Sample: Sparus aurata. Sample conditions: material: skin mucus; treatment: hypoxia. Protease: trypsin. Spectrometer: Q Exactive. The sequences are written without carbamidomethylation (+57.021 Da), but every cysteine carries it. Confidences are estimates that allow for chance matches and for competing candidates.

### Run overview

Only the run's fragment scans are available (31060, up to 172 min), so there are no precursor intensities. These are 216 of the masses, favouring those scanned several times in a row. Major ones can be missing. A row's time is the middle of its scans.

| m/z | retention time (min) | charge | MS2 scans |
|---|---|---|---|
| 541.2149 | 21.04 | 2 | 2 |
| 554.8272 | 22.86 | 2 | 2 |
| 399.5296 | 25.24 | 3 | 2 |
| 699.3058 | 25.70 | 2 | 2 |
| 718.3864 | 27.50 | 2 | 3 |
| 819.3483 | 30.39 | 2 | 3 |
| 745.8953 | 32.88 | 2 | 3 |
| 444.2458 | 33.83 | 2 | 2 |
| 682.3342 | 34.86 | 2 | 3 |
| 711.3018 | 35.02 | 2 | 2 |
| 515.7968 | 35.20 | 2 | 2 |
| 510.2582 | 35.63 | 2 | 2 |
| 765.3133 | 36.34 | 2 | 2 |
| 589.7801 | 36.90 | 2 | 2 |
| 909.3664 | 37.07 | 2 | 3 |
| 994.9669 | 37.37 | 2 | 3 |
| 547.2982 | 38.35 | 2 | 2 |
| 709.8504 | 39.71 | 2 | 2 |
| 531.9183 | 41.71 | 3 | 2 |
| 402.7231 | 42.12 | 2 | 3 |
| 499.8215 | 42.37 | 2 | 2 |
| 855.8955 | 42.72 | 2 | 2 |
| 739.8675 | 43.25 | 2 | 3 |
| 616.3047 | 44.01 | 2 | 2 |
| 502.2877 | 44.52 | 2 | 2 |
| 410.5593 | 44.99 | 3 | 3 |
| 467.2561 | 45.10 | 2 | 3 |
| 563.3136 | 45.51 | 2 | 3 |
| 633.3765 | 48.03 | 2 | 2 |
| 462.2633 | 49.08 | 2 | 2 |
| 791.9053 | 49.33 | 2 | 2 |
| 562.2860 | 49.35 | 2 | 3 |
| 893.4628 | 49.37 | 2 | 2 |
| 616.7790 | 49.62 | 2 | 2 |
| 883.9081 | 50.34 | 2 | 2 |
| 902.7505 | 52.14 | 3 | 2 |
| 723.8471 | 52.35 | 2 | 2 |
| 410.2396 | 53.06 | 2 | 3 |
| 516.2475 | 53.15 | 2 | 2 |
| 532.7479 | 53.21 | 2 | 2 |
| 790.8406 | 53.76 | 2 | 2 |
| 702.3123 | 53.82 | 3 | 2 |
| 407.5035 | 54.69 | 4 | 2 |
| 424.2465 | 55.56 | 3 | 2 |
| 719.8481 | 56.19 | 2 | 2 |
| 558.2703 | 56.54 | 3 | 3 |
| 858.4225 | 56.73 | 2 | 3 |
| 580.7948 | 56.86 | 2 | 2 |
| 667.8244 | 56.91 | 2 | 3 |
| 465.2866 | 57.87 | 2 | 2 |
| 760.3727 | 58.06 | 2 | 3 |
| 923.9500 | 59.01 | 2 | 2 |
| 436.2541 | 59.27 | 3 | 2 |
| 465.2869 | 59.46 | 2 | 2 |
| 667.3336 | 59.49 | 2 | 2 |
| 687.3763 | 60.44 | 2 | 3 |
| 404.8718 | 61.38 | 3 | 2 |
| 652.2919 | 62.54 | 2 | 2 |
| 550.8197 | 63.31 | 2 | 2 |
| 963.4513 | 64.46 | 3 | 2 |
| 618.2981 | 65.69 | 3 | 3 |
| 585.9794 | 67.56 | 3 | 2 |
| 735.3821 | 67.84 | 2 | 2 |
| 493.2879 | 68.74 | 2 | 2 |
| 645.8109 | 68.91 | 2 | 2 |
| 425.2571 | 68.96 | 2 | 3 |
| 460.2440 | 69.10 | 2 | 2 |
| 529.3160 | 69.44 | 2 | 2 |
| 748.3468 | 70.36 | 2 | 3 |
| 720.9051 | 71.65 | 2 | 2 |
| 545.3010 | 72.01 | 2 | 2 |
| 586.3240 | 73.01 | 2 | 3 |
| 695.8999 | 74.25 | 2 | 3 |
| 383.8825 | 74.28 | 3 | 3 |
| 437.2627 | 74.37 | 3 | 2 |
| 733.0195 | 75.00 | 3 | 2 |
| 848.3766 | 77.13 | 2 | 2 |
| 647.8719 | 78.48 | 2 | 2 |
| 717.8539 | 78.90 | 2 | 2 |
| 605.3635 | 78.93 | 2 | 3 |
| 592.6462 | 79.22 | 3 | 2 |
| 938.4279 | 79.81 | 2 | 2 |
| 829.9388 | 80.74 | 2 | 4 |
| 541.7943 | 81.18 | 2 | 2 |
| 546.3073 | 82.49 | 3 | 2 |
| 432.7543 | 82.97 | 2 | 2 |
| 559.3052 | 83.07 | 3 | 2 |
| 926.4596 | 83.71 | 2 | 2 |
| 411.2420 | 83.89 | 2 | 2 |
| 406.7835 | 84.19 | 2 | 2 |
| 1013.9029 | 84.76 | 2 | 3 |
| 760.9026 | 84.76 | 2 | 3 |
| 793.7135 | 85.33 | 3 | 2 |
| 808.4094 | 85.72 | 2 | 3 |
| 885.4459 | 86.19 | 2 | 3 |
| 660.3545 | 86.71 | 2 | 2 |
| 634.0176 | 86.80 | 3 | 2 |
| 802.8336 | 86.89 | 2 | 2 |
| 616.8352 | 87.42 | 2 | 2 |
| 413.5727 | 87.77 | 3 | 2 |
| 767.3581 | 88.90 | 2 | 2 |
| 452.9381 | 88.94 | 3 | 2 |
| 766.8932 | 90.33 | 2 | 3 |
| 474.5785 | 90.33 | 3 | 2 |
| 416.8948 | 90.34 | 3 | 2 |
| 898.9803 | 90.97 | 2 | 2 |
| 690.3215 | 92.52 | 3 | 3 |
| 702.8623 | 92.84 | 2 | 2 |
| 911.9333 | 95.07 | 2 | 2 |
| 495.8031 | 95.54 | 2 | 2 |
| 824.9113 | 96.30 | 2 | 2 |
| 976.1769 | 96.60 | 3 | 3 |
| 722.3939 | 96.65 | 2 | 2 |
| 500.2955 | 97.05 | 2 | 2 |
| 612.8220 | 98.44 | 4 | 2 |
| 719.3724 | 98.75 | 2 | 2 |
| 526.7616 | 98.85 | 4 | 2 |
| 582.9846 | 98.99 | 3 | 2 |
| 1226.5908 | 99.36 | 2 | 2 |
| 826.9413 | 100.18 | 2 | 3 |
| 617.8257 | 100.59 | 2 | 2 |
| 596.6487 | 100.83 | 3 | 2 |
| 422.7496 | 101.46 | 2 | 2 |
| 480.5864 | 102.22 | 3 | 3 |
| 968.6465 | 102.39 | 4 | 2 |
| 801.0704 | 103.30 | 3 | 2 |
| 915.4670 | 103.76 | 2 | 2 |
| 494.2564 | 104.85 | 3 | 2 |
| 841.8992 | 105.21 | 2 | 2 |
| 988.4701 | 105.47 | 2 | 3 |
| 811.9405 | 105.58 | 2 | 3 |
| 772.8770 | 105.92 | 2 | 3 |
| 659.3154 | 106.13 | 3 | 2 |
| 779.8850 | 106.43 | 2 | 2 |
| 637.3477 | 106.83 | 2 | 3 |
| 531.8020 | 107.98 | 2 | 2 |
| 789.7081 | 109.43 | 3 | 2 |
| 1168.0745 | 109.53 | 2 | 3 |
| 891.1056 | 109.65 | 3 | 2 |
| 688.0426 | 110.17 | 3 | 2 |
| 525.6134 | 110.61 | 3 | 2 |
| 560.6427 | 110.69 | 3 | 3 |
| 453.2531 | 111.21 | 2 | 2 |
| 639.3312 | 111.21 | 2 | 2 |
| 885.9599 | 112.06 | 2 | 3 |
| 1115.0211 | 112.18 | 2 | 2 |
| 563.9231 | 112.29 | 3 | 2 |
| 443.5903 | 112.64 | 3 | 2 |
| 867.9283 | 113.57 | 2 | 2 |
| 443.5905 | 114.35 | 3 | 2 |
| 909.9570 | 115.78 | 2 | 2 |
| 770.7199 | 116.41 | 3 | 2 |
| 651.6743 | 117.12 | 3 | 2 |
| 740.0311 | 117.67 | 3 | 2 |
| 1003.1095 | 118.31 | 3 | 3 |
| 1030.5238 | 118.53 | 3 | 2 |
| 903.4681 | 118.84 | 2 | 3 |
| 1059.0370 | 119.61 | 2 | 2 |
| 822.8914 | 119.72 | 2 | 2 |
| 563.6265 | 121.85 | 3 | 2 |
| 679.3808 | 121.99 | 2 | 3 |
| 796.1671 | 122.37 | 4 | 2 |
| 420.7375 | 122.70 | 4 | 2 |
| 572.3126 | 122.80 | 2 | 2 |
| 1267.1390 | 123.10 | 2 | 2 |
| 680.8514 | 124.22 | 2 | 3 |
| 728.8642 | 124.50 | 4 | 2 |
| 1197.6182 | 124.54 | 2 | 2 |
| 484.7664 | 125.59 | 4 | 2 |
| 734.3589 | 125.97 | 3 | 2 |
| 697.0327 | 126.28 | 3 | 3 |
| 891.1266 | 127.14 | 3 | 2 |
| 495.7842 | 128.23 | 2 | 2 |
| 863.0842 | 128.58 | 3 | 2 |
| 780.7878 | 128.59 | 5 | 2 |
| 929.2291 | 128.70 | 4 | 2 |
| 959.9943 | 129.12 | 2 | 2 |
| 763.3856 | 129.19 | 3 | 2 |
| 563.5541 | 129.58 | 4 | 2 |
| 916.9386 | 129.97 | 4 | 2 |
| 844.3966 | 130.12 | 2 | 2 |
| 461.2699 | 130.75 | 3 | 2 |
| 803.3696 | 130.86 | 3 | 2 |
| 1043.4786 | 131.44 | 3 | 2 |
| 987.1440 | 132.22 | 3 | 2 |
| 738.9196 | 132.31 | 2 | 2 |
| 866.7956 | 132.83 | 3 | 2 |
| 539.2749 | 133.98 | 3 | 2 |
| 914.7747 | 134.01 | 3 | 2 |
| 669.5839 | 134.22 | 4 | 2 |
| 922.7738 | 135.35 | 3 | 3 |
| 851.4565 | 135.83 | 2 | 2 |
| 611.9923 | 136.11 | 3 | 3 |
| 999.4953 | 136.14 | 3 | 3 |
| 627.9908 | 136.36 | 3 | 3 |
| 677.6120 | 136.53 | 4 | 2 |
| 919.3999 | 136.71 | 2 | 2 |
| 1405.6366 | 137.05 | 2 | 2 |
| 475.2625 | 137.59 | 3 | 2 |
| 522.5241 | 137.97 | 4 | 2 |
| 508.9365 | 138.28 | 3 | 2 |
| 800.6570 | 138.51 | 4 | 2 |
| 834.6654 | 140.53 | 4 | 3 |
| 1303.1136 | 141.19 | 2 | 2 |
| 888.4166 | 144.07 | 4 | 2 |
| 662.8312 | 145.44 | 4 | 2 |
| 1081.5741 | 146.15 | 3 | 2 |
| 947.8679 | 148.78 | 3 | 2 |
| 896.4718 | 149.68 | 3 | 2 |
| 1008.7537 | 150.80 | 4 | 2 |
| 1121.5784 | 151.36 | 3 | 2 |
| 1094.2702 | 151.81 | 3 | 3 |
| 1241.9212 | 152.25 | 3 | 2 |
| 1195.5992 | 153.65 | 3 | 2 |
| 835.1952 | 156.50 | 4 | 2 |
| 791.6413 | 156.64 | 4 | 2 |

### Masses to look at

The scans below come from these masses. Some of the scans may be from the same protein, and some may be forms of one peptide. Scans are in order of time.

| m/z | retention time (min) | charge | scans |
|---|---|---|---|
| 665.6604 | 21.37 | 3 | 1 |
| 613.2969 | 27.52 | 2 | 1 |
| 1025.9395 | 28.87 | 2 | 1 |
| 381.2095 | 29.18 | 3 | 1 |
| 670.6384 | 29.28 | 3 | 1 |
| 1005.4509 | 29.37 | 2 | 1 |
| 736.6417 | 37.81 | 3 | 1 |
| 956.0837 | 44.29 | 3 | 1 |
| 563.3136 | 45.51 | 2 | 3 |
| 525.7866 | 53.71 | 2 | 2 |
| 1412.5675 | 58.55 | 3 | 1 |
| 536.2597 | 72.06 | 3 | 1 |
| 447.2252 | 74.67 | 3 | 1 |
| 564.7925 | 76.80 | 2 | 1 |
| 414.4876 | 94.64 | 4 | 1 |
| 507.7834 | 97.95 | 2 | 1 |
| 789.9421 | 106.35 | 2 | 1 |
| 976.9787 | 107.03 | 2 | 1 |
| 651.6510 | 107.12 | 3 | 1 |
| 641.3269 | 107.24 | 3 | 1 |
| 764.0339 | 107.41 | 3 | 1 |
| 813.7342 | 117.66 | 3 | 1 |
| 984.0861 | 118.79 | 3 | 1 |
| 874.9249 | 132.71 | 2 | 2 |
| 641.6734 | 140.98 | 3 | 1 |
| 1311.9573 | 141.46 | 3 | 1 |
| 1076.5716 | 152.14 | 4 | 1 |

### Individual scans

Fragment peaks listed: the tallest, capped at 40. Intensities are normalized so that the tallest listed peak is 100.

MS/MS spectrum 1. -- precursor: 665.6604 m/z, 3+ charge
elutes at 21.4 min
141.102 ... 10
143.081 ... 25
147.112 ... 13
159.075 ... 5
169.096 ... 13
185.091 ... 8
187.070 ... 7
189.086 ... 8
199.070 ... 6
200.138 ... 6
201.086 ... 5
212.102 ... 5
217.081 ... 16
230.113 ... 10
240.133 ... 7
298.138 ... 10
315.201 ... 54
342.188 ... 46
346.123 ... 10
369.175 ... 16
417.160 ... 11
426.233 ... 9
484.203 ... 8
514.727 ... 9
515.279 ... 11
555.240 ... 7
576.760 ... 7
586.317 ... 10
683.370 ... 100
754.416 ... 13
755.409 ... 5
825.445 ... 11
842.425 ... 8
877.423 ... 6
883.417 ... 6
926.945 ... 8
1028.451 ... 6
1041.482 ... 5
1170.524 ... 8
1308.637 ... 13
Fragment annotation:
y7 683.37
y3 315.20
y7²⁺ 342.19
b2 143.08
int. SE 217.08
int. EAAP 369.18
y1 147.11
y14 1308.64
int. PA 169.10
y5 515.28
y9 825.45
int. ASEE 417.16
int. PAE 298.14
int. PA-CO 141.10
y6 586.32
b3 230.11
int. SEE 346.12
y4-H2O 426.23
int. SE-CO 189.09
int. PAEGE 484.20
y19²⁺ 926.95
b12 1170.52
int. AAP 240.13
int. PAEGEA 555.24
b12-H2O²⁺ 576.76
int. EG 187.07
y2-H2O 200.14
int. SE-H2O 199.07
b3-H2O 212.10
int. EA 201.09
b11 1041.48
int. AS 159.08
Top hit: AASEEAKPAEGEAAPAAEPAK
Estimated confidence: 99%
From: Myristoylated alanine-rich C-kinase substrate (marcksa, A0A671UES0)

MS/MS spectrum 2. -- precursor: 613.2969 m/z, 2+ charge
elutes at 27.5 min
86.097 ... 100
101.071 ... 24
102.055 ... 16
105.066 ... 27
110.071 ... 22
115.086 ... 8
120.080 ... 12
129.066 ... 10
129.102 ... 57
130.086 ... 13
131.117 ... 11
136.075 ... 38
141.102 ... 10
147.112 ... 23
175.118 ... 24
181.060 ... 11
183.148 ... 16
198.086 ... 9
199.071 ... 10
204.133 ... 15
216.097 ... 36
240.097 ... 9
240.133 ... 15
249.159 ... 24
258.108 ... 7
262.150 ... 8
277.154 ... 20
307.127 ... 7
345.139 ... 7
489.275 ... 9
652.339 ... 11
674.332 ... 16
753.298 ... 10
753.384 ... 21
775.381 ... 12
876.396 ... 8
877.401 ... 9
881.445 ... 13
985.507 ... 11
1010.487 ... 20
Fragment annotation:
imm(L/I) 86.10
imm(Y) 136.08
b2 216.10
y1 175.12
imm(Q) 101.07
y6 753.38
y8 1010.49
imm(E) 102.06
y7 881.45
y5 652.34
b2-NH3 199.07
int. QE-H2O 240.10
y4 489.28
b2-H2O 198.09
y2 262.15
int. QE 258.11
b3 345.14
Top hit: SQEQTYNLSR
Estimated confidence: 99%
From: Syntaxin binding protein 3 (STXBP3, A0A671TQL4)

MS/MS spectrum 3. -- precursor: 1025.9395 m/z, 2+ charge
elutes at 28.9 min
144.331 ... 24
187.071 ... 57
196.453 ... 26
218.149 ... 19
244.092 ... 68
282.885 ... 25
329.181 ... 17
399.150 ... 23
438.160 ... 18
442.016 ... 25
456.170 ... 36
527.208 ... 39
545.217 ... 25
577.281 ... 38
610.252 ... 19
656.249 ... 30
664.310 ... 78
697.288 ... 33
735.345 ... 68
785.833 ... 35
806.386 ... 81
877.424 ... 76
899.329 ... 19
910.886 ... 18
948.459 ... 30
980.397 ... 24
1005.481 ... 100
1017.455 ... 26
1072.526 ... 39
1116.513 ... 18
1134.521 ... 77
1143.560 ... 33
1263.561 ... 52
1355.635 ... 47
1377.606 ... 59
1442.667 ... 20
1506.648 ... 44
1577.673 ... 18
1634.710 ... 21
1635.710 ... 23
Fragment annotation:
y11 1005.48
y8 806.39
y6 664.31
y12 1134.52
y9 877.42
int. EN 244.09
y7 735.35
y14 1377.61
int. GE 187.07
y13 1263.56
y15 1506.65
b6-H2O 527.21
y5 577.28
b5-H2O 456.17
y10 948.46
b7-H2O 656.25
b6 545.22
y17 isotope 1635.71
b4-H2O 399.15
y17 1634.71
y2 218.15
b9-H2O 899.33
y19²⁺ 910.89
y12-H2O 1116.51
y16 1577.67
y3-H2O 329.18
Top hit: ETGEGAENEEGAAAASTEEAK
Estimated confidence: 99%
From: Myristoylated alanine-rich C-kinase substrate (marcksa, A0A671UES0)

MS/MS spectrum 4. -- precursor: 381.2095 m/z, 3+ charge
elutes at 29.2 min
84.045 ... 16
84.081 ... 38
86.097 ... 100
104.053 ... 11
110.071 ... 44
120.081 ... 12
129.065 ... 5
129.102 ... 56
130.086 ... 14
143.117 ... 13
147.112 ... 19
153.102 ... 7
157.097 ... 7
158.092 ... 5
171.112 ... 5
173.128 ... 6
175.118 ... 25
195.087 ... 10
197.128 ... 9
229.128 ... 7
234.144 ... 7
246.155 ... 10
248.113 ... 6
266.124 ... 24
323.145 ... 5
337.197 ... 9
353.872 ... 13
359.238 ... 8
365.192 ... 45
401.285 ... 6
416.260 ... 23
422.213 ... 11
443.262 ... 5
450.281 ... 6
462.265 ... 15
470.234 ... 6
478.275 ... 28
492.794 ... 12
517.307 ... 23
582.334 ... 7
Fragment annotation:
imm(L/I) 86.10
b4 365.19
imm(H) 110.07
b5 478.28
y1 175.12
b3 266.12
y4 416.26
y5 517.31
int. AV-CO 143.12
imm(M) 104.05
y2 246.16
b2 195.09
a4 337.20
y3 359.24
y2-NH3 229.13
a5 450.28
b3-H2O 248.11
int. GA 129.07
int. AV 171.11
y1-NH3 158.09
Top hit: HGAVIM[+15.9949]TGIAR
Estimated confidence: 99%
From: Alpha-1 globin (LOC115576217, Q19LH3)

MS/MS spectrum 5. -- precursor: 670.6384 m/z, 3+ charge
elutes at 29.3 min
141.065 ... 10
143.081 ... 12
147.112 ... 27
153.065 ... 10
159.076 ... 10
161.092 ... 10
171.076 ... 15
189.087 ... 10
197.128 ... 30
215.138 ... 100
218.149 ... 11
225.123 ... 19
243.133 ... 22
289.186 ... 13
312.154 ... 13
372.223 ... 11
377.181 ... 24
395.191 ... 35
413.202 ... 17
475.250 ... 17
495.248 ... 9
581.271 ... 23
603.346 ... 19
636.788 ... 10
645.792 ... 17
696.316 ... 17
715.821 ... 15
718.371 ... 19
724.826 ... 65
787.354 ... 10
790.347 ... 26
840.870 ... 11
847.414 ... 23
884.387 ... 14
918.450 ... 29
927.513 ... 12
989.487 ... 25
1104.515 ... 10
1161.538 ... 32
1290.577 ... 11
Fragment annotation:
a2 215.14
y15²⁺ 724.83
y12 1161.54
y9 918.45
y1 147.11
y16²⁺ 790.35
y10 989.49
y12²⁺ 581.27
y8 847.41
b2 243.13
y7 718.37
b2-H2O 225.12
y6 603.35
b4-H2O 413.20
y5 475.25
y13²⁺ 645.79
y14²⁺ 696.32
y15-H2O²⁺ 715.82
int. ST-H2O 171.08
y18²⁺ 884.39
b3-H2O 312.15
y3 289.19
int. AA 143.08
y2 218.15
y13 1290.58
y17²⁺ 840.87
y11 1104.52
int. ST 189.09
y13-H2O²⁺ 636.79
int. ST-CO 161.09
int. GT-H2O 141.07
int. GT 159.08
y10²⁺ 495.25
Top hit: ELSTMGTEGDAAEDKGEAAK
Estimated confidence: 99%
From: Caveolae associated protein 1b (CAVIN1, A0A671V3P7)

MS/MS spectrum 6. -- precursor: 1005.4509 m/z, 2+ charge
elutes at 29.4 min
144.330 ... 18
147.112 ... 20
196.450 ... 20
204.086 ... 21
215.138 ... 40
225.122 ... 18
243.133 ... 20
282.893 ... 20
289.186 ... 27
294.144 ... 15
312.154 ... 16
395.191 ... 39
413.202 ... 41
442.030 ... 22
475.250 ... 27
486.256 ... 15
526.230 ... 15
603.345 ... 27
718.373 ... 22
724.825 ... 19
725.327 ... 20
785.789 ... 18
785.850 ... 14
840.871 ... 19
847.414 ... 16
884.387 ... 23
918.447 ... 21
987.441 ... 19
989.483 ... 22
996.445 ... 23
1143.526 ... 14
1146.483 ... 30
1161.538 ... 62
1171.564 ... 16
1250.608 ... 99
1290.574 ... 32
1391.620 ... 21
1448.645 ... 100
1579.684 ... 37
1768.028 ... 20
The same neutral mass as scan 5, in a different charge state and at about the same time. Shared peaks include scan 5's y8, y9, y10, y12, y13, y15²⁺, y17²⁺ and y18²⁺.
Fragment annotation:
y15 1448.65
y12 1161.54
b4-H2O 413.20
a2 215.14
y16 1579.68
y13 1290.57
y3 289.19
y6 603.35
y5 475.25
y18²⁺ 884.39
prec-H2O²⁺ 996.45
y7 718.37
y10 989.48
y9 918.45
y14 1391.62
b2 243.13
y1 147.11
y15²⁺ isotope 725.33
y17²⁺ 840.87
y15²⁺ 724.83
b2-H2O 225.12
b3-H2O 312.15
y8 847.41
y12-H2O 1143.53
Top hit: ELSTMGTEGDAAEDKGEAAK
Estimated confidence: 99%
From: Caveolae associated protein 1b (CAVIN1, A0A671V3P7)

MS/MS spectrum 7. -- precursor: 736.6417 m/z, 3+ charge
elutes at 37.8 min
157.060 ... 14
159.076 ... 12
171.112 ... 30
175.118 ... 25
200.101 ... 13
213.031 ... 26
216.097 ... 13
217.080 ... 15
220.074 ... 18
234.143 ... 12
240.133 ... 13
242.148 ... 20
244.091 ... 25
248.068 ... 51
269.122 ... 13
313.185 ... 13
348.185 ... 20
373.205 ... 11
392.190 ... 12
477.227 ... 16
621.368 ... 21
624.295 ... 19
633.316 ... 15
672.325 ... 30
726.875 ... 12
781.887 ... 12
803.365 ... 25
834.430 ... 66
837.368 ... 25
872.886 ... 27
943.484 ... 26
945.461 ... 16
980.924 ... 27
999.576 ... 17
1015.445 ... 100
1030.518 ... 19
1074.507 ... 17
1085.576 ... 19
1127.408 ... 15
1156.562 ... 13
Fragment annotation:
y7 834.43
b2 248.07
y16²⁺ 872.89
y18²⁺ 980.92
y15²⁺ 837.37
int. AGD 244.09
y3 348.19
y5 624.30
a2 220.07
y4 477.23
y8-NH3 945.46
y10 1156.56
y2 234.14
Top hit: SCSEAGDDTEGHQPLFENSK
Estimated confidence: 90%
From: Adenosine deaminase RNA specific (adar, A0A671WCS5)

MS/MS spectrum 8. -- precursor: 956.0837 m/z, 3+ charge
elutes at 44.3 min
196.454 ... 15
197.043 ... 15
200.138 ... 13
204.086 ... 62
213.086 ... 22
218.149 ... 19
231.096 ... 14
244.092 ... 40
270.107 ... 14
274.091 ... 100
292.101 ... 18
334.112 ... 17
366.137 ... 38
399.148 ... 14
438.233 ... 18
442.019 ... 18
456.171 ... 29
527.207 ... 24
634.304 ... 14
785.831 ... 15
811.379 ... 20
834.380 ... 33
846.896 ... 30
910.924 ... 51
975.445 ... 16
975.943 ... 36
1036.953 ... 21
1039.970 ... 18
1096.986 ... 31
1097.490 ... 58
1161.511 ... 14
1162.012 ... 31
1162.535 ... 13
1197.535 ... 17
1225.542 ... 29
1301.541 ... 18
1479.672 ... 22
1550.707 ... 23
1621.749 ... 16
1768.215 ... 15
Compared with scan 3, the neutral mass is about 815.36 Da heavier. Shared peaks include that scan's y2. Shifted by that mass: that scan's y6 to 1479.67 (y14 here), y7 to 1550.71 (y15 here), y8 to 1621.75 (y16 here).
Fragment annotation:
y22²⁺ isotope 1097.49
y19²⁺ 910.92
int. EN 244.09
y20²⁺ isotope 975.94
y8 834.38
y22²⁺ 1096.99
y23²⁺ isotope 1162.01
y17²⁺ 846.90
b5-H2O 456.17
y25²⁺ 1225.54
b6-H2O 527.21
y15 1550.71
y14 1479.67
b2-H2O 213.09
y16²⁺ 811.38
y2 218.15
y21²⁺ 1039.97
y16 1621.75
y20²⁺ 975.45
b3-H2O 270.11
b2 231.10
y23²⁺ 1161.51
y6 634.30
b4-H2O 399.15
y2-H2O 200.14
Top hit: ETGEGAENEEGAAAASTEEAKAEGTEEAK
Estimated confidence: 99%
From: Myristoylated alanine-rich C-kinase substrate (marcksa, A0A671UES0)

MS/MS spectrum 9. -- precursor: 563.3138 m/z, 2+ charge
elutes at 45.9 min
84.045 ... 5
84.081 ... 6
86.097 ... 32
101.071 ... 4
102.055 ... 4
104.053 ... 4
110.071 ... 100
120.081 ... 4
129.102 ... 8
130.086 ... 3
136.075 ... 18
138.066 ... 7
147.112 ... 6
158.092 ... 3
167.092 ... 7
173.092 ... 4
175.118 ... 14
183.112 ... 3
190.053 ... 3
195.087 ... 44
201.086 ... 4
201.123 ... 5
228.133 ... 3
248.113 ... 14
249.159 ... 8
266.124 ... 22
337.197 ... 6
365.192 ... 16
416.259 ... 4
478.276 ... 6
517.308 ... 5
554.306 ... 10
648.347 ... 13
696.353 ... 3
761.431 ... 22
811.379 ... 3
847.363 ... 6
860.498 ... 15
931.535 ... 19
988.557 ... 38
Against scan 4, the neutral mass is about 15.99 Da lighter. Shared peaks include scan 4's b2, b3, b4, b5, y1, y4 and y5.
Fragment annotation:
imm(H) 110.07
b2 195.09
y10 988.56
imm(L/I) 86.10
y7 761.43
b3 266.12
y9 931.54
b4 365.19
y8 860.50
y1 175.12
b3-H2O 248.11
y6 648.35
prec-H2O²⁺ 554.31
a2 167.09
b5 478.28
a4 337.20
y5 517.31
y4 416.26
imm(M) 104.05
int. GAV 228.13
y1-NH3 158.09
Top hit: HGAVIMTGIAR
Estimated confidence: 99%
From: Alpha-1 globin (LOC115576217, Q19LH3)

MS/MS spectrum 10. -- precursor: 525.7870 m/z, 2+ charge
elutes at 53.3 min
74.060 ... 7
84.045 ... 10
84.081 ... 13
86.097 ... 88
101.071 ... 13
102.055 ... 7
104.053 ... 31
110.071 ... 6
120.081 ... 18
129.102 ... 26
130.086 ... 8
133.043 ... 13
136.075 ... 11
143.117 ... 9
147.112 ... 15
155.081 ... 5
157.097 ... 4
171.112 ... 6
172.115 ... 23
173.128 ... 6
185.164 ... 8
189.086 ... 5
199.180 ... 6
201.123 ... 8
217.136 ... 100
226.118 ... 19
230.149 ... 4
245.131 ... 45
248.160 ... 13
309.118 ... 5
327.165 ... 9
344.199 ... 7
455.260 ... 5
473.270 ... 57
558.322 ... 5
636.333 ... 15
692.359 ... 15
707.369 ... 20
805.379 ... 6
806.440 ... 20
Fragment annotation:
a2 217.14
imm(L/I) 86.10
y4 473.27
b2 245.13
imm(M) 104.05
y1-H2O 129.10
y7 806.44
y6 707.37
int. PQ 226.12
y1 147.11
y5 636.33
imm(K-NH3) 84.08
imm(Q) 101.07
y2 248.16
imm(Y) 136.08
imm(Q-NH3) 84.05
int. VA-CO 143.12
int. PQT 327.17
y1-NH3 130.09
imm(T) 74.06
b3 344.20
int. VA 171.11
y4-H2O 455.26
y2-H2O 230.15
Top hit: MLVAYPQTK
Estimated confidence: 99%
From: Alpha-1 globin (LOC115576217, Q19LH3)

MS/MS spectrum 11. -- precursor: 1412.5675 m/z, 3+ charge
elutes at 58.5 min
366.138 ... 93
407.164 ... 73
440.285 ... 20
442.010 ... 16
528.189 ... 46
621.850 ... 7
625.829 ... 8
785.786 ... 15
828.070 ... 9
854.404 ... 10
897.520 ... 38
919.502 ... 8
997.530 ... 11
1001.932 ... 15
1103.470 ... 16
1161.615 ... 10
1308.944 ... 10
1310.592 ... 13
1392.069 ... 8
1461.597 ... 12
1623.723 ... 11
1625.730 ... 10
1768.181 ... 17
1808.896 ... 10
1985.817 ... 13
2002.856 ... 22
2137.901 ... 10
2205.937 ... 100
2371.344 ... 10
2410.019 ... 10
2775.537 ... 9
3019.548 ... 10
Fragment annotation: nothing assigned
Top hit: no reliable match

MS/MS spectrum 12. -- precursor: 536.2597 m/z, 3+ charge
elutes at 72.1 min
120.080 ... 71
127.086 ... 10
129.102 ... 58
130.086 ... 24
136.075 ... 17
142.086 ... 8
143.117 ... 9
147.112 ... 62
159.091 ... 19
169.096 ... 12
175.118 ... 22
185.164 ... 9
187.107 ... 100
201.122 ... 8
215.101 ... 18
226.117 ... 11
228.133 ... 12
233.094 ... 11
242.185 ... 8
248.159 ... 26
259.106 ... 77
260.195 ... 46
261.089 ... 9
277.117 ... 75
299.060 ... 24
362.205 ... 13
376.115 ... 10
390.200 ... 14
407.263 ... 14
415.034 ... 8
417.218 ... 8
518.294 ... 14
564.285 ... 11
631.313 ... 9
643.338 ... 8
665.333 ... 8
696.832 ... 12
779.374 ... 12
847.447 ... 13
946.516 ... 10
Fragment annotation:
a2 187.11
y1 147.11
y1-H2O 129.10
y2 248.16
y1-NH3 130.09
b2 215.10
y7 847.45
y12²⁺ 696.83
int. MED 376.12
y8 946.52
y11²⁺ 631.31
Top hit: DVMEDAVENKLDTK
Estimated confidence: 90%
From: Syntaxin binding protein 3 (STXBP3, A0A671TQL4)

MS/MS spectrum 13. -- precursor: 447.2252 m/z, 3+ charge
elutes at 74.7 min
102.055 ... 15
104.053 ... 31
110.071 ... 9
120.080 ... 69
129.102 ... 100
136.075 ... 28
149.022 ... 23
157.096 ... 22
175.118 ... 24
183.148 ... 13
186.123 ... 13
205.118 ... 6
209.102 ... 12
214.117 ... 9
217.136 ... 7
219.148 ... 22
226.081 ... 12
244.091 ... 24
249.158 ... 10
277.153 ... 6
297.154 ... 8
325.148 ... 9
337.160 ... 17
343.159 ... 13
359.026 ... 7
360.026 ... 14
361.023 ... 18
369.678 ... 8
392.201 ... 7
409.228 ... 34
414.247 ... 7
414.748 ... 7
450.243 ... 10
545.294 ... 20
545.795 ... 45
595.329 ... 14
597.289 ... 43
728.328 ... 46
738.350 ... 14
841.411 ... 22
Fragment annotation:
a2 129.10
y6 728.33
y5 597.29
y3 409.23
imm(M) 104.05
int. EN 244.09
y1 175.12
y7 841.41
b2 157.10
imm(E) 102.06
int. VEN 343.16
int. NV-CO 186.12
int. EN-H2O 226.08
int. VEN-H2O 325.15
int. NV 214.12
imm(H) 110.07
y3-NH3 392.20
y3²⁺ 205.12
Top hit: GVENVIMGMPHR
Estimated confidence: 99%
From: 2-oxoglutarate dehydrogenase complex component E1 (OGDH, A0A671TLU4)

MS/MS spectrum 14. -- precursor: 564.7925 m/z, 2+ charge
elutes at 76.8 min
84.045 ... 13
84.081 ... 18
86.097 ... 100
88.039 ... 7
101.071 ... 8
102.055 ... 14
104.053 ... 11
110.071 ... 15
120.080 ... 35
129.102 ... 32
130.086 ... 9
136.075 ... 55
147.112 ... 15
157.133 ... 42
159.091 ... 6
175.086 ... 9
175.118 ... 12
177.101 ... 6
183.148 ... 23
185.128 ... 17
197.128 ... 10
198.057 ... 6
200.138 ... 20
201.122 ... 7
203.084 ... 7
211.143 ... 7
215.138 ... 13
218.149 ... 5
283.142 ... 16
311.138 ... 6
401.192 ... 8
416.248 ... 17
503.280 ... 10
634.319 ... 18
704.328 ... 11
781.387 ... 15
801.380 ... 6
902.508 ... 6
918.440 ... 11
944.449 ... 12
Fragment annotation:
imm(L/I) 86.10
imm(Y) 136.08
a2 157.13
imm(F) 120.08
y1-H2O 129.10
y2-H2O 200.14
y6 634.32
imm(K-NH3) 84.08
y4 416.25
b2 185.13
int. YF-CO 283.14
y1 147.11
y7 781.39
y8 944.45
imm(M) 104.05
y5 503.28
y1-NH3 130.09
y2-NH3 201.12
int. YF 311.14
y2 218.15
Top hit: AIYFMSPTAK
Estimated confidence: 99%
From: Syntaxin binding protein 3 (STXBP3, A0A671TQL4)

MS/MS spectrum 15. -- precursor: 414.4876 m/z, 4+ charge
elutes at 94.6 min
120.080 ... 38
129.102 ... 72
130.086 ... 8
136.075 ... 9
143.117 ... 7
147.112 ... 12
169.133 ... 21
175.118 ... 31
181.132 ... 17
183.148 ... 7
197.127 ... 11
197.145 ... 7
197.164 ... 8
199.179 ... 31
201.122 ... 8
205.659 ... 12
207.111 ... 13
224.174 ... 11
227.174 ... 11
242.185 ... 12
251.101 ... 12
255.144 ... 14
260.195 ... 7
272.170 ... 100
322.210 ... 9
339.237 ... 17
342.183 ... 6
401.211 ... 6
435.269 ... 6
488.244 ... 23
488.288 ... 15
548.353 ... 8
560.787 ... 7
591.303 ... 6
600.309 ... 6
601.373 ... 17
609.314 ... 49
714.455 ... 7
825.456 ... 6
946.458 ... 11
Fragment annotation:
y2 272.17
y10²⁺ 609.31
imm(F) 120.08
y1 175.12
y4 488.24
int. PV-CO 169.13
b3 339.24
y2-NH3 255.14
b2 242.19
b2-H2O 224.17
int. PV 197.13
b3-NH3 322.21
y9²⁺ 560.79
y3 401.21
y10-H2O²⁺ 600.31
Top hit: KIPVPIRDFTSEPR
Estimated confidence: 99%
From: protein-synthesizing GTPase (EIF2S3B, A0A671XBB7)

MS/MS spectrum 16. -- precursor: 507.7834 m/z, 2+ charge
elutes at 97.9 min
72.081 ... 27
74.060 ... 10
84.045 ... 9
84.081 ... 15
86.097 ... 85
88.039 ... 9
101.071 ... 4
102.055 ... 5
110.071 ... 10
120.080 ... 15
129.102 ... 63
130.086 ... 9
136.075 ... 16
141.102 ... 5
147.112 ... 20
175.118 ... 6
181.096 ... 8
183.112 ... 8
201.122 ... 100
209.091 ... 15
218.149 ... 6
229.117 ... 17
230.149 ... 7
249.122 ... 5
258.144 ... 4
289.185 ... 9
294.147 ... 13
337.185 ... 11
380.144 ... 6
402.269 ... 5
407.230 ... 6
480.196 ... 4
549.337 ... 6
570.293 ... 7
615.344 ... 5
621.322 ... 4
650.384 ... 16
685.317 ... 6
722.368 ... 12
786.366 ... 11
Fragment annotation:
y2-NH3 201.12
imm(L/I) 86.10
y1-H2O 129.10
imm(V) 72.08
y1 147.11
y6 650.38
imm(K-NH3) 84.08
imm(F) 120.08
b2 209.09
imm(T) 74.06
y3 289.19
a1 84.05
y1-NH3 130.09
a2 181.10
y5 549.34
y2 218.15
int. TF 249.12
y4 402.27
int. PGVTFI 615.34
imm(Q) 101.07
int. GVT 258.14
Top hit: [-17.0265]-QPGVTFIAAK
Estimated confidence: 99%
From: Cathepsin D (CTSDb, A0A024CHZ8)

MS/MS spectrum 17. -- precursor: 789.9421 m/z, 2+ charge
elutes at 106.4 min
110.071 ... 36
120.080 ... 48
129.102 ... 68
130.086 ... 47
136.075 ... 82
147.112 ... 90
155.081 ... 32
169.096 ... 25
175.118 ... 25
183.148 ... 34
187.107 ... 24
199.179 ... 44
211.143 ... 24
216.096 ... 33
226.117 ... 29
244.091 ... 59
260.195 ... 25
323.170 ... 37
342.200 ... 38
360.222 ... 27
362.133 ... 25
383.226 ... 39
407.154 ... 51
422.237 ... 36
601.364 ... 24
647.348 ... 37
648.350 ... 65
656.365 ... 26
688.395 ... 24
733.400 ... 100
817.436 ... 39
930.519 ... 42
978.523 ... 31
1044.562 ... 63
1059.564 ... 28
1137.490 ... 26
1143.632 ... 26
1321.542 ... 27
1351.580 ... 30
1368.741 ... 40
Fragment annotation:
y14²⁺ 733.40
y1 147.11
y1-H2O 129.10
y9 1044.56
y1-NH3 130.09
y8 930.52
y13 1368.74
y7 817.44
int. PGPA 323.17
int. PGPAV 422.24
a2 183.15
b10 978.52
int. GPA 226.12
y3 360.22
y12²⁺ 656.37
y10 1143.63
b2 211.14
y5 601.36
Top hit: LPGPAVNLSELQNVK
Estimated confidence: 90%
From: Small muscular protein (SMPX, A0A671XKY4)

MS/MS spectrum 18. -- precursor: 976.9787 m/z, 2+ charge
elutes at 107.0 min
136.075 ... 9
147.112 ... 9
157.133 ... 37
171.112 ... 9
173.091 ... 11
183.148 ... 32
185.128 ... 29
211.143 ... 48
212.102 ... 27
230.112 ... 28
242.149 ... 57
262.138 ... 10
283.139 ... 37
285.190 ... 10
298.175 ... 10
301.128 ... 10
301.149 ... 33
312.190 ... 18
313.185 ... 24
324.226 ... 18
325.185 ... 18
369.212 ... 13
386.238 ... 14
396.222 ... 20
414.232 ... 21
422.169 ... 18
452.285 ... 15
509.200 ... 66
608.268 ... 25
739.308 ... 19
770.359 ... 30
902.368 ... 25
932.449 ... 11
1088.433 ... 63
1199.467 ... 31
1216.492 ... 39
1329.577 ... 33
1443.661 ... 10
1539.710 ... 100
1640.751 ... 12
Fragment annotation:
y13 1539.71
y4 509.20
y9 1088.43
b3 242.15
int. PL 211.14
y10 1216.49
a2 157.13
y11 1329.58
int. PL-CO 183.15
y10-NH3 1199.47
y13²⁺ 770.36
b2 185.13
int. GAT 230.11
int. GAT-H2O 212.10
y5 608.27
y7 902.37
b4 313.19
b5 414.23
b5-H2O 396.22
y6 739.31
y3 422.17
int. TPL 312.19
int. PLI 324.23
int. PLIQ 452.29
a5 386.24
y14 1640.75
int. AT 173.09
y17-H2O²⁺ 932.45
a4 285.19
y2 262.14
int. IG 171.11
y1 147.11
imm(Y) 136.08
Top hit: AIGATPLIQGEYMVSCDK
Estimated confidence: 99%
From: Cathepsin D (CTSDb, A0A024CHZ8)

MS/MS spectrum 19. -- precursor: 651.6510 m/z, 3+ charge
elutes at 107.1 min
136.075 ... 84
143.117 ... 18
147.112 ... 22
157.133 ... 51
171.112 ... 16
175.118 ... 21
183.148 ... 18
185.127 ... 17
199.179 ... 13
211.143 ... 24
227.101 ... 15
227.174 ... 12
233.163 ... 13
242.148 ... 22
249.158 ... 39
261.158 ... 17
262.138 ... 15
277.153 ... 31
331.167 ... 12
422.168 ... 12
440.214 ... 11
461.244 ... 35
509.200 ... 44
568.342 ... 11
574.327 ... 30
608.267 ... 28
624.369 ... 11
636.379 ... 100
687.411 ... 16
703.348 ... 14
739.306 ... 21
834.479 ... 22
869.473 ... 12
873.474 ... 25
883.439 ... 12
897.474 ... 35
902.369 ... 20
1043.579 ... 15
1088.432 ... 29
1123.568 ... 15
Same neutral mass as scan 18, in a different charge state and at about the same time. Shared peaks include that scan's y1, y2, y3, y4, y5, y6, y7 and y9.
Fragment annotation:
imm(Y) 136.08
a2 157.13
y4 509.20
y9 1088.43
y5 608.27
y1 147.11
b3 242.15
y6 739.31
y7 902.37
b2 185.13
y2 262.14
y3 422.17
b7 624.37
Top hit: AIGATPLIQGEYMVSCDK
Estimated confidence: 99%
From: Cathepsin D (CTSDb, A0A024CHZ8)

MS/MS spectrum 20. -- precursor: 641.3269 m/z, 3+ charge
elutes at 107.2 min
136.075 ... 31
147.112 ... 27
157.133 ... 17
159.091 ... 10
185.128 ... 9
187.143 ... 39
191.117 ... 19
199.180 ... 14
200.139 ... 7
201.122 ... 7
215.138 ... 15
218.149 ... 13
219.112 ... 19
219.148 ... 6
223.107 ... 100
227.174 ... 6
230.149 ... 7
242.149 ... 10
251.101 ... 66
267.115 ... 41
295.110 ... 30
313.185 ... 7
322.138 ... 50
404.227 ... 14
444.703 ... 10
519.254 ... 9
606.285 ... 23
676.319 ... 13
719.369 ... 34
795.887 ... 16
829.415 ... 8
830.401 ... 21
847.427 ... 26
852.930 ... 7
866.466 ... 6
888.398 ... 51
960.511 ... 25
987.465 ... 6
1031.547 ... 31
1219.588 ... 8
Fragment annotation:
y1 147.11
a2 191.12
b2 219.11
y15²⁺ 795.89
y11 1219.59
y2-H2O 230.15
y8 866.47
Top hit: FAIGSQVSEHSIVGDFTK
Estimated confidence: 90%
From: DNA replication licensing factor MCM5 (MCM5, A0A671YLI5)

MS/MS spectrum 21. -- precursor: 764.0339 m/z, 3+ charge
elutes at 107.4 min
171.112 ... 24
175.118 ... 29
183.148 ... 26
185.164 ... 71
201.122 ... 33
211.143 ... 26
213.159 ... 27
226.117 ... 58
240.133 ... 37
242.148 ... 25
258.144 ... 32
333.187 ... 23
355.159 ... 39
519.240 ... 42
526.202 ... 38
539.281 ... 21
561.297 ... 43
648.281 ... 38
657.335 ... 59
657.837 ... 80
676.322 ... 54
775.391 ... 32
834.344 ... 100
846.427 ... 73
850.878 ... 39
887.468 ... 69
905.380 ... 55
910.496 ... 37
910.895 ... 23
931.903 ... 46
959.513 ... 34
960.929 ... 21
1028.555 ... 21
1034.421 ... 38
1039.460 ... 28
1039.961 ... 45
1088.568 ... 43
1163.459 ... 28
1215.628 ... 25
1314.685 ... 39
Fragment annotation:
y8 834.34
y9 905.38
y5 519.24
y10 1034.42
y6 648.28
y2-H2O 258.14
y11 1163.46
b6-H2O 539.28
b10 1028.56
Top hit: GGSLLELKETVEEAGEEGGEEK
Estimated confidence: 90%
From: Caveolae associated protein 1b (CAVIN1, A0A671V3P7)
Likely interfering peptide: VLPQELAVDLDASR (2+), giving y1 175.12, b2 213.16, y3 333.19, y5 561.30, y6 676.32, y7 775.39, y8 846.43, y9 959.51

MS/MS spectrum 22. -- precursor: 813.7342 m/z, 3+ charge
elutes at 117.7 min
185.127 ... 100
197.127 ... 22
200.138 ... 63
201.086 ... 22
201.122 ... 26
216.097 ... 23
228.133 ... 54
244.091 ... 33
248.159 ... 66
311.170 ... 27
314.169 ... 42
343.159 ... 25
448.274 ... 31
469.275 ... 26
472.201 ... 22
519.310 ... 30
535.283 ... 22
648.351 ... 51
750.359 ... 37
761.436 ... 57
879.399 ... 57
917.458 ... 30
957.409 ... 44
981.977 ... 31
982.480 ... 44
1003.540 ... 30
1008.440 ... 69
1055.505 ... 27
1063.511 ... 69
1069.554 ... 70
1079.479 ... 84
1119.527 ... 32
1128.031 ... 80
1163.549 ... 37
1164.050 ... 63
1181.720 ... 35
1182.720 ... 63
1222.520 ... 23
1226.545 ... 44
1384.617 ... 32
Fragment annotation:
b2 185.13
y19²⁺ 1128.03
y18²⁺ 1063.51
y2 248.16
y20²⁺ isotope 1164.05
y7 761.44
y6 648.35
y17²⁺ isotope 982.48
b3 314.17
y20²⁺ 1163.55
y19-NH3²⁺ 1119.53
y4 448.27
y17²⁺ 981.98
y5 519.31
y9 1003.54
y16²⁺ 917.46
int. SL 201.12
b10 1222.52
int. TN 216.10
int. AE 201.09
Top hit: LAEYEEERDSLTNQLEASLTK
Estimated confidence: 99%
From: Rho-associated protein kinase 2 (ROCK2, A0A671WEK3)
Likely interfering peptide: VNEELENEVSAFAEENDSSVTK (3+), giving b3 343.16, b4 472.20, y7 750.36, y8 879.40, b8 957.41, y9 1008.44, y10 1079.48, y11 1226.55, y13 1384.62

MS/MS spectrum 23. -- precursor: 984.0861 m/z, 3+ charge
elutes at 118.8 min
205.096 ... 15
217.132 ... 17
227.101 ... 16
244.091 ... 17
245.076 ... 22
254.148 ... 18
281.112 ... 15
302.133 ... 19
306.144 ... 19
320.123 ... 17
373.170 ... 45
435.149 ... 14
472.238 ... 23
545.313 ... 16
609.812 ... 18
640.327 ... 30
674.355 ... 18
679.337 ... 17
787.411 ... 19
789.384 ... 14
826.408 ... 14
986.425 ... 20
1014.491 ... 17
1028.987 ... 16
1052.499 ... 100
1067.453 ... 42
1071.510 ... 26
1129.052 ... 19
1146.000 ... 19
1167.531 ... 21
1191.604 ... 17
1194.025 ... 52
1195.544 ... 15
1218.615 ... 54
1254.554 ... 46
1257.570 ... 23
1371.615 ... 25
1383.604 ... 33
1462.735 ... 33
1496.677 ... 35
Fragment annotation:
y24²⁺ 1194.03
y21²⁺ 1067.45
y11 1071.51
y15 1371.62
y13 1257.57
a3 306.14
y6 674.36
int. PGV 254.15
int. GFD 320.12
y10 1014.49
int. GGE 244.09
y5 545.31
y7 789.38
int. GFDD 435.15
Top hit: [+42.0106]-SGFDDPGVYYSDSFGGGEGPGADEGGQKR
Estimated confidence: 90%
From: DNA replication licensing factor MCM5 (MCM5, A0A671YLI5)

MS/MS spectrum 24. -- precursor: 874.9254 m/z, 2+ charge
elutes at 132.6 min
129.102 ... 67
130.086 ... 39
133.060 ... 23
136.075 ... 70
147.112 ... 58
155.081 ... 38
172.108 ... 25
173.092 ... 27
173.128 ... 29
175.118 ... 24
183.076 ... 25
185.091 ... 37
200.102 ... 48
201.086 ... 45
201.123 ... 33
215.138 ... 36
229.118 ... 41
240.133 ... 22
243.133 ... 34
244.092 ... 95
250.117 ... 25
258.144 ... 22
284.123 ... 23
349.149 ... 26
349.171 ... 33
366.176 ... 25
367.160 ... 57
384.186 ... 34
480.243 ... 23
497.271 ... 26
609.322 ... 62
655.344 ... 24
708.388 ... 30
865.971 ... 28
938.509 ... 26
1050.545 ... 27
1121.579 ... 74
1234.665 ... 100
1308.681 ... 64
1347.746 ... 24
Fragment annotation:
b2 244.09
imm(Y) 136.08
y1-H2O 129.10
y1 147.11
y1-NH3 130.09
Top hit: DQLEAEQYFTTLYK
Estimated confidence: 60%
Alternative assignments: PSNGETESVKEKEGEK via the M+1 peak (5%)
Different peptides fit this precursor.
From: Rho-associated protein kinase 2 (ROCK2, A0A671WEK3), if the peptide is right

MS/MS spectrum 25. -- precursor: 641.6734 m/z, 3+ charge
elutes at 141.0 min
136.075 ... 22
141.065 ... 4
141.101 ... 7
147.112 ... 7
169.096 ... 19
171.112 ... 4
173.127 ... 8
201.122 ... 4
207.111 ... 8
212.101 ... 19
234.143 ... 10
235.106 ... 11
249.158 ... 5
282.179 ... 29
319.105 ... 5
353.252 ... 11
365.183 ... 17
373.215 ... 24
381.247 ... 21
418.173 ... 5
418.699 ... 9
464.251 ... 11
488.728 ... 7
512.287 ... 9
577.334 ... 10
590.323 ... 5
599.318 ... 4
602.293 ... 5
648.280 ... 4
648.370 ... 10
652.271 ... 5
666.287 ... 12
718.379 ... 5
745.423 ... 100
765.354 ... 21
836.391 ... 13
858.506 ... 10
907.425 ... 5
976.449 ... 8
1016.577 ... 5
Fragment annotation:
y7 745.42
int. AIP 282.18
y7²⁺ 373.22
imm(Y) 136.08
int. PALV 381.25
b7 765.35
int. PA 169.10
y3 365.18
b8 836.39
b6 666.29
y4 464.25
b2 235.11
y5 577.33
y8 858.51
y6 648.37
y2 234.14
int. PALVM 512.29
a2 207.11
b10-H2O 976.45
int. PA-CO 141.10
y1 147.11
b9 907.43
int. CSAV 418.17
y10 1016.58
int. CSA 319.11
int. PALVMS 599.32
int. AV 171.11
b6-H2O 648.28
Top hit: YAICSAVAASAIPALVMSK
Estimated confidence: 99%
From: Ribosomal protein L4 (RPL4, A0A671VF19)

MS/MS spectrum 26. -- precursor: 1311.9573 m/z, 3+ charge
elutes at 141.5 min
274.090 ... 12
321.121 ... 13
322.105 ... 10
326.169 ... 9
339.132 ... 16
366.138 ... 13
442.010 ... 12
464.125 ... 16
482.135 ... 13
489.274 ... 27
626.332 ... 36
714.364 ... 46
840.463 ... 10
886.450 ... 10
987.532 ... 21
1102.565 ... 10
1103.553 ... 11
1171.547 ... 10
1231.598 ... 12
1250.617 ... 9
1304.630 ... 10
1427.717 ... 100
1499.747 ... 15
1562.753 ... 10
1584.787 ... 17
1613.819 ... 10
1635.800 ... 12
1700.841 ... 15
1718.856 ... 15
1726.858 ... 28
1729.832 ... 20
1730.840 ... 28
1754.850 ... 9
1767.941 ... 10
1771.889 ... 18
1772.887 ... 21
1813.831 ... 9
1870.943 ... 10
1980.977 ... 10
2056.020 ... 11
Fragment annotation:
y13 1427.72
y13²⁺ 714.36
y6 626.33
y33²⁺ 1726.86
y5 489.27
y17 isotope 1772.89
y9 987.53
y17 1771.89
b4-H2O 464.13
y16 1700.84
b4 482.14
y11 1231.60
y20 2056.02
y8 840.46
y10 1102.57
y15 1613.82
y18 1870.94
b3 322.11
y17²⁺ 886.45
int. PVE 326.17
y17-NH3 1754.85
Top hit: SM[+15.9949]SCPSTGLTEENLNQIGQVASSVPVEDFTIHGGLSR
Estimated confidence: 90%
From: 2-oxoglutarate dehydrogenase complex component E1 (OGDH, A0A671TLU4)

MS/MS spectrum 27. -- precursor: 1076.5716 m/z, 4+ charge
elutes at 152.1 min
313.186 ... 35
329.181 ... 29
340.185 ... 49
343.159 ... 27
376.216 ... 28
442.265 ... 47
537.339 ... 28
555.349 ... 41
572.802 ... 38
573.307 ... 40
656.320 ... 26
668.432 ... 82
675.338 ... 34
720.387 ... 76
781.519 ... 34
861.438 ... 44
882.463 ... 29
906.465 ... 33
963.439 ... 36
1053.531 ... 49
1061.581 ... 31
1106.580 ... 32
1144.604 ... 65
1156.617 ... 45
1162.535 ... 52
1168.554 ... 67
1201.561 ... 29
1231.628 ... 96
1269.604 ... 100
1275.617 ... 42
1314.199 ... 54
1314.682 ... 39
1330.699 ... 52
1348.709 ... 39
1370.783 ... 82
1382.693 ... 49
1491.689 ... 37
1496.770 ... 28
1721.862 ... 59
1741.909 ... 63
Fragment annotation:
y11 1231.63
b6 668.43
y10 1144.60
y16 1741.91
y12 1330.70
y4-NH3 442.27
b5 555.35
y5-NH3 573.31
y25²⁺ 1348.71
y10²⁺ 572.80
int. QLA 313.19
b7 781.52
y20²⁺ 1106.58
int. ISQ 329.18
b5-H2O 537.34
int. VNE 343.16
Top hit: LIISQLLYDGYTNIANSLVNEVKPQSVVSPSEQLMQLAK
Estimated confidence: 60%
From: Cleavage stimulation factor subunit 1 (CSTF1, A0A671X343), if the peptide is right

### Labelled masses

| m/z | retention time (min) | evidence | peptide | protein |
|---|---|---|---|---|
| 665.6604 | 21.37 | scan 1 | AASEEAKPAEGEAAPAAEPAK | marcksa |
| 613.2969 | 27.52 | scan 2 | SQEQTYNLSR | STXBP3 |
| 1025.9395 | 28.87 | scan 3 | ETGEGAENEEGAAAASTEEAK | marcksa |
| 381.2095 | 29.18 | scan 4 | HGAVIM[+15.9949]TGIAR | Alpha-1 globin (Q19LH3) |
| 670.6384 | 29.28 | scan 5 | ELSTMGTEGDAAEDKGEAAK | CAVIN1 |
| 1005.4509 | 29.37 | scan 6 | ELSTMGTEGDAAEDKGEAAK | CAVIN1 |
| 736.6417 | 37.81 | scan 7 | SCSEAGDDTEGHQPLFENSK | adar |
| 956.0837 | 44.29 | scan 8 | ETGEGAENEEGAAAASTEEAKAEGTEEAK | marcksa |
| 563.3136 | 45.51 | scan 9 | HGAVIMTGIAR | Alpha-1 globin (Q19LH3) |
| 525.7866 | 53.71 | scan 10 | MLVAYPQTK | Alpha-1 globin (Q19LH3) |
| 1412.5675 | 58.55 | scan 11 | no label | - |
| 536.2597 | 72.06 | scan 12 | DVMEDAVENKLDTK | STXBP3 |
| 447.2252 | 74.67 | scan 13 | GVENVIMGMPHR | OGDH |
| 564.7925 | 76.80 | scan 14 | AIYFMSPTAK | STXBP3 |
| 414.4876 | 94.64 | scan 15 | KIPVPIRDFTSEPR | EIF2S3B |
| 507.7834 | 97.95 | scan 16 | [-17.0265]-QPGVTFIAAK | CTSDb |
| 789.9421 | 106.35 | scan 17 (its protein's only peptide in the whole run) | LPGPAVNLSELQNVK | SMPX (rests on one peptide) |
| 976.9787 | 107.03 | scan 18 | AIGATPLIQGEYMVSCDK | CTSDb |
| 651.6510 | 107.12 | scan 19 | AIGATPLIQGEYMVSCDK | CTSDb |
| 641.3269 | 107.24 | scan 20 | FAIGSQVSEHSIVGDFTK | MCM5 |
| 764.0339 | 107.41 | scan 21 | GGSLLELKETVEEAGEEGGEEK | CAVIN1 |
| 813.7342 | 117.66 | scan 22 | LAEYEEERDSLTNQLEASLTK | ROCK2 |
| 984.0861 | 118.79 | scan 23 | [+42.0106]-SGFDDPGVYYSDSFGGGEGPGADEGGQKR | MCM5 |
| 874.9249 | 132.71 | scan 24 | DQLEAEQYFTTLYK (uncertain) | ROCK2, if the peptide is right |
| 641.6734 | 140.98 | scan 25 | YAICSAVAASAIPALVMSK | RPL4 |
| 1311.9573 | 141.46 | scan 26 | SM[+15.9949]SCPSTGLTEENLNQIGQVASSVPVEDFTIHGGLSR | OGDH |
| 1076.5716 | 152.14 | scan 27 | LIISQLLYDGYTNIANSLVNEVKPQSVVSPSEQLMQLAK (uncertain) | CSTF1, if the peptide is right |

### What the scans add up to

- Scans 1, 3 and 8: 3 peptides of Myristoylated alanine-rich C-kinase substrate (marcksa, A0A671UES0). These scans cover residues 168-217 of its 285 residues.
- Scans 2, 12 and 14: 3 peptides of Syntaxin binding protein 3 (STXBP3, A0A671TQL4). These scans cover residues 90-99, 475-484 and 491-504 of its 606 residues.
- Scans 4, 9 and 10: 2 peptides of Alpha-1 globin (LOC115576217, Q19LH3). These scans cover residues 33-41 and 61-71 of its 144 residues.
- Scans 5, 6 and 21: 2 peptides of Caveolae associated protein 1b (CAVIN1, A0A671V3P7). These scans cover residues 45-64 and 203-224 of its 468 residues.
- Scans 13 and 26: 2 peptides of 2-oxoglutarate dehydrogenase complex component E1 (OGDH, A0A671TLU4). These scans cover residues 296-307 and 596-632 of its 1018 residues.
- Scans 16, 18 and 19: 2 peptides of Cathepsin D (CTSDb, A0A024CHZ8). These scans cover residues 171-180 and 300-317 of its 396 residues.
- Scans 20 and 23: 2 peptides of DNA replication licensing factor MCM5 (MCM5, A0A671YLI5). These scans cover residues 2-30 and 686-703 of its 737 residues.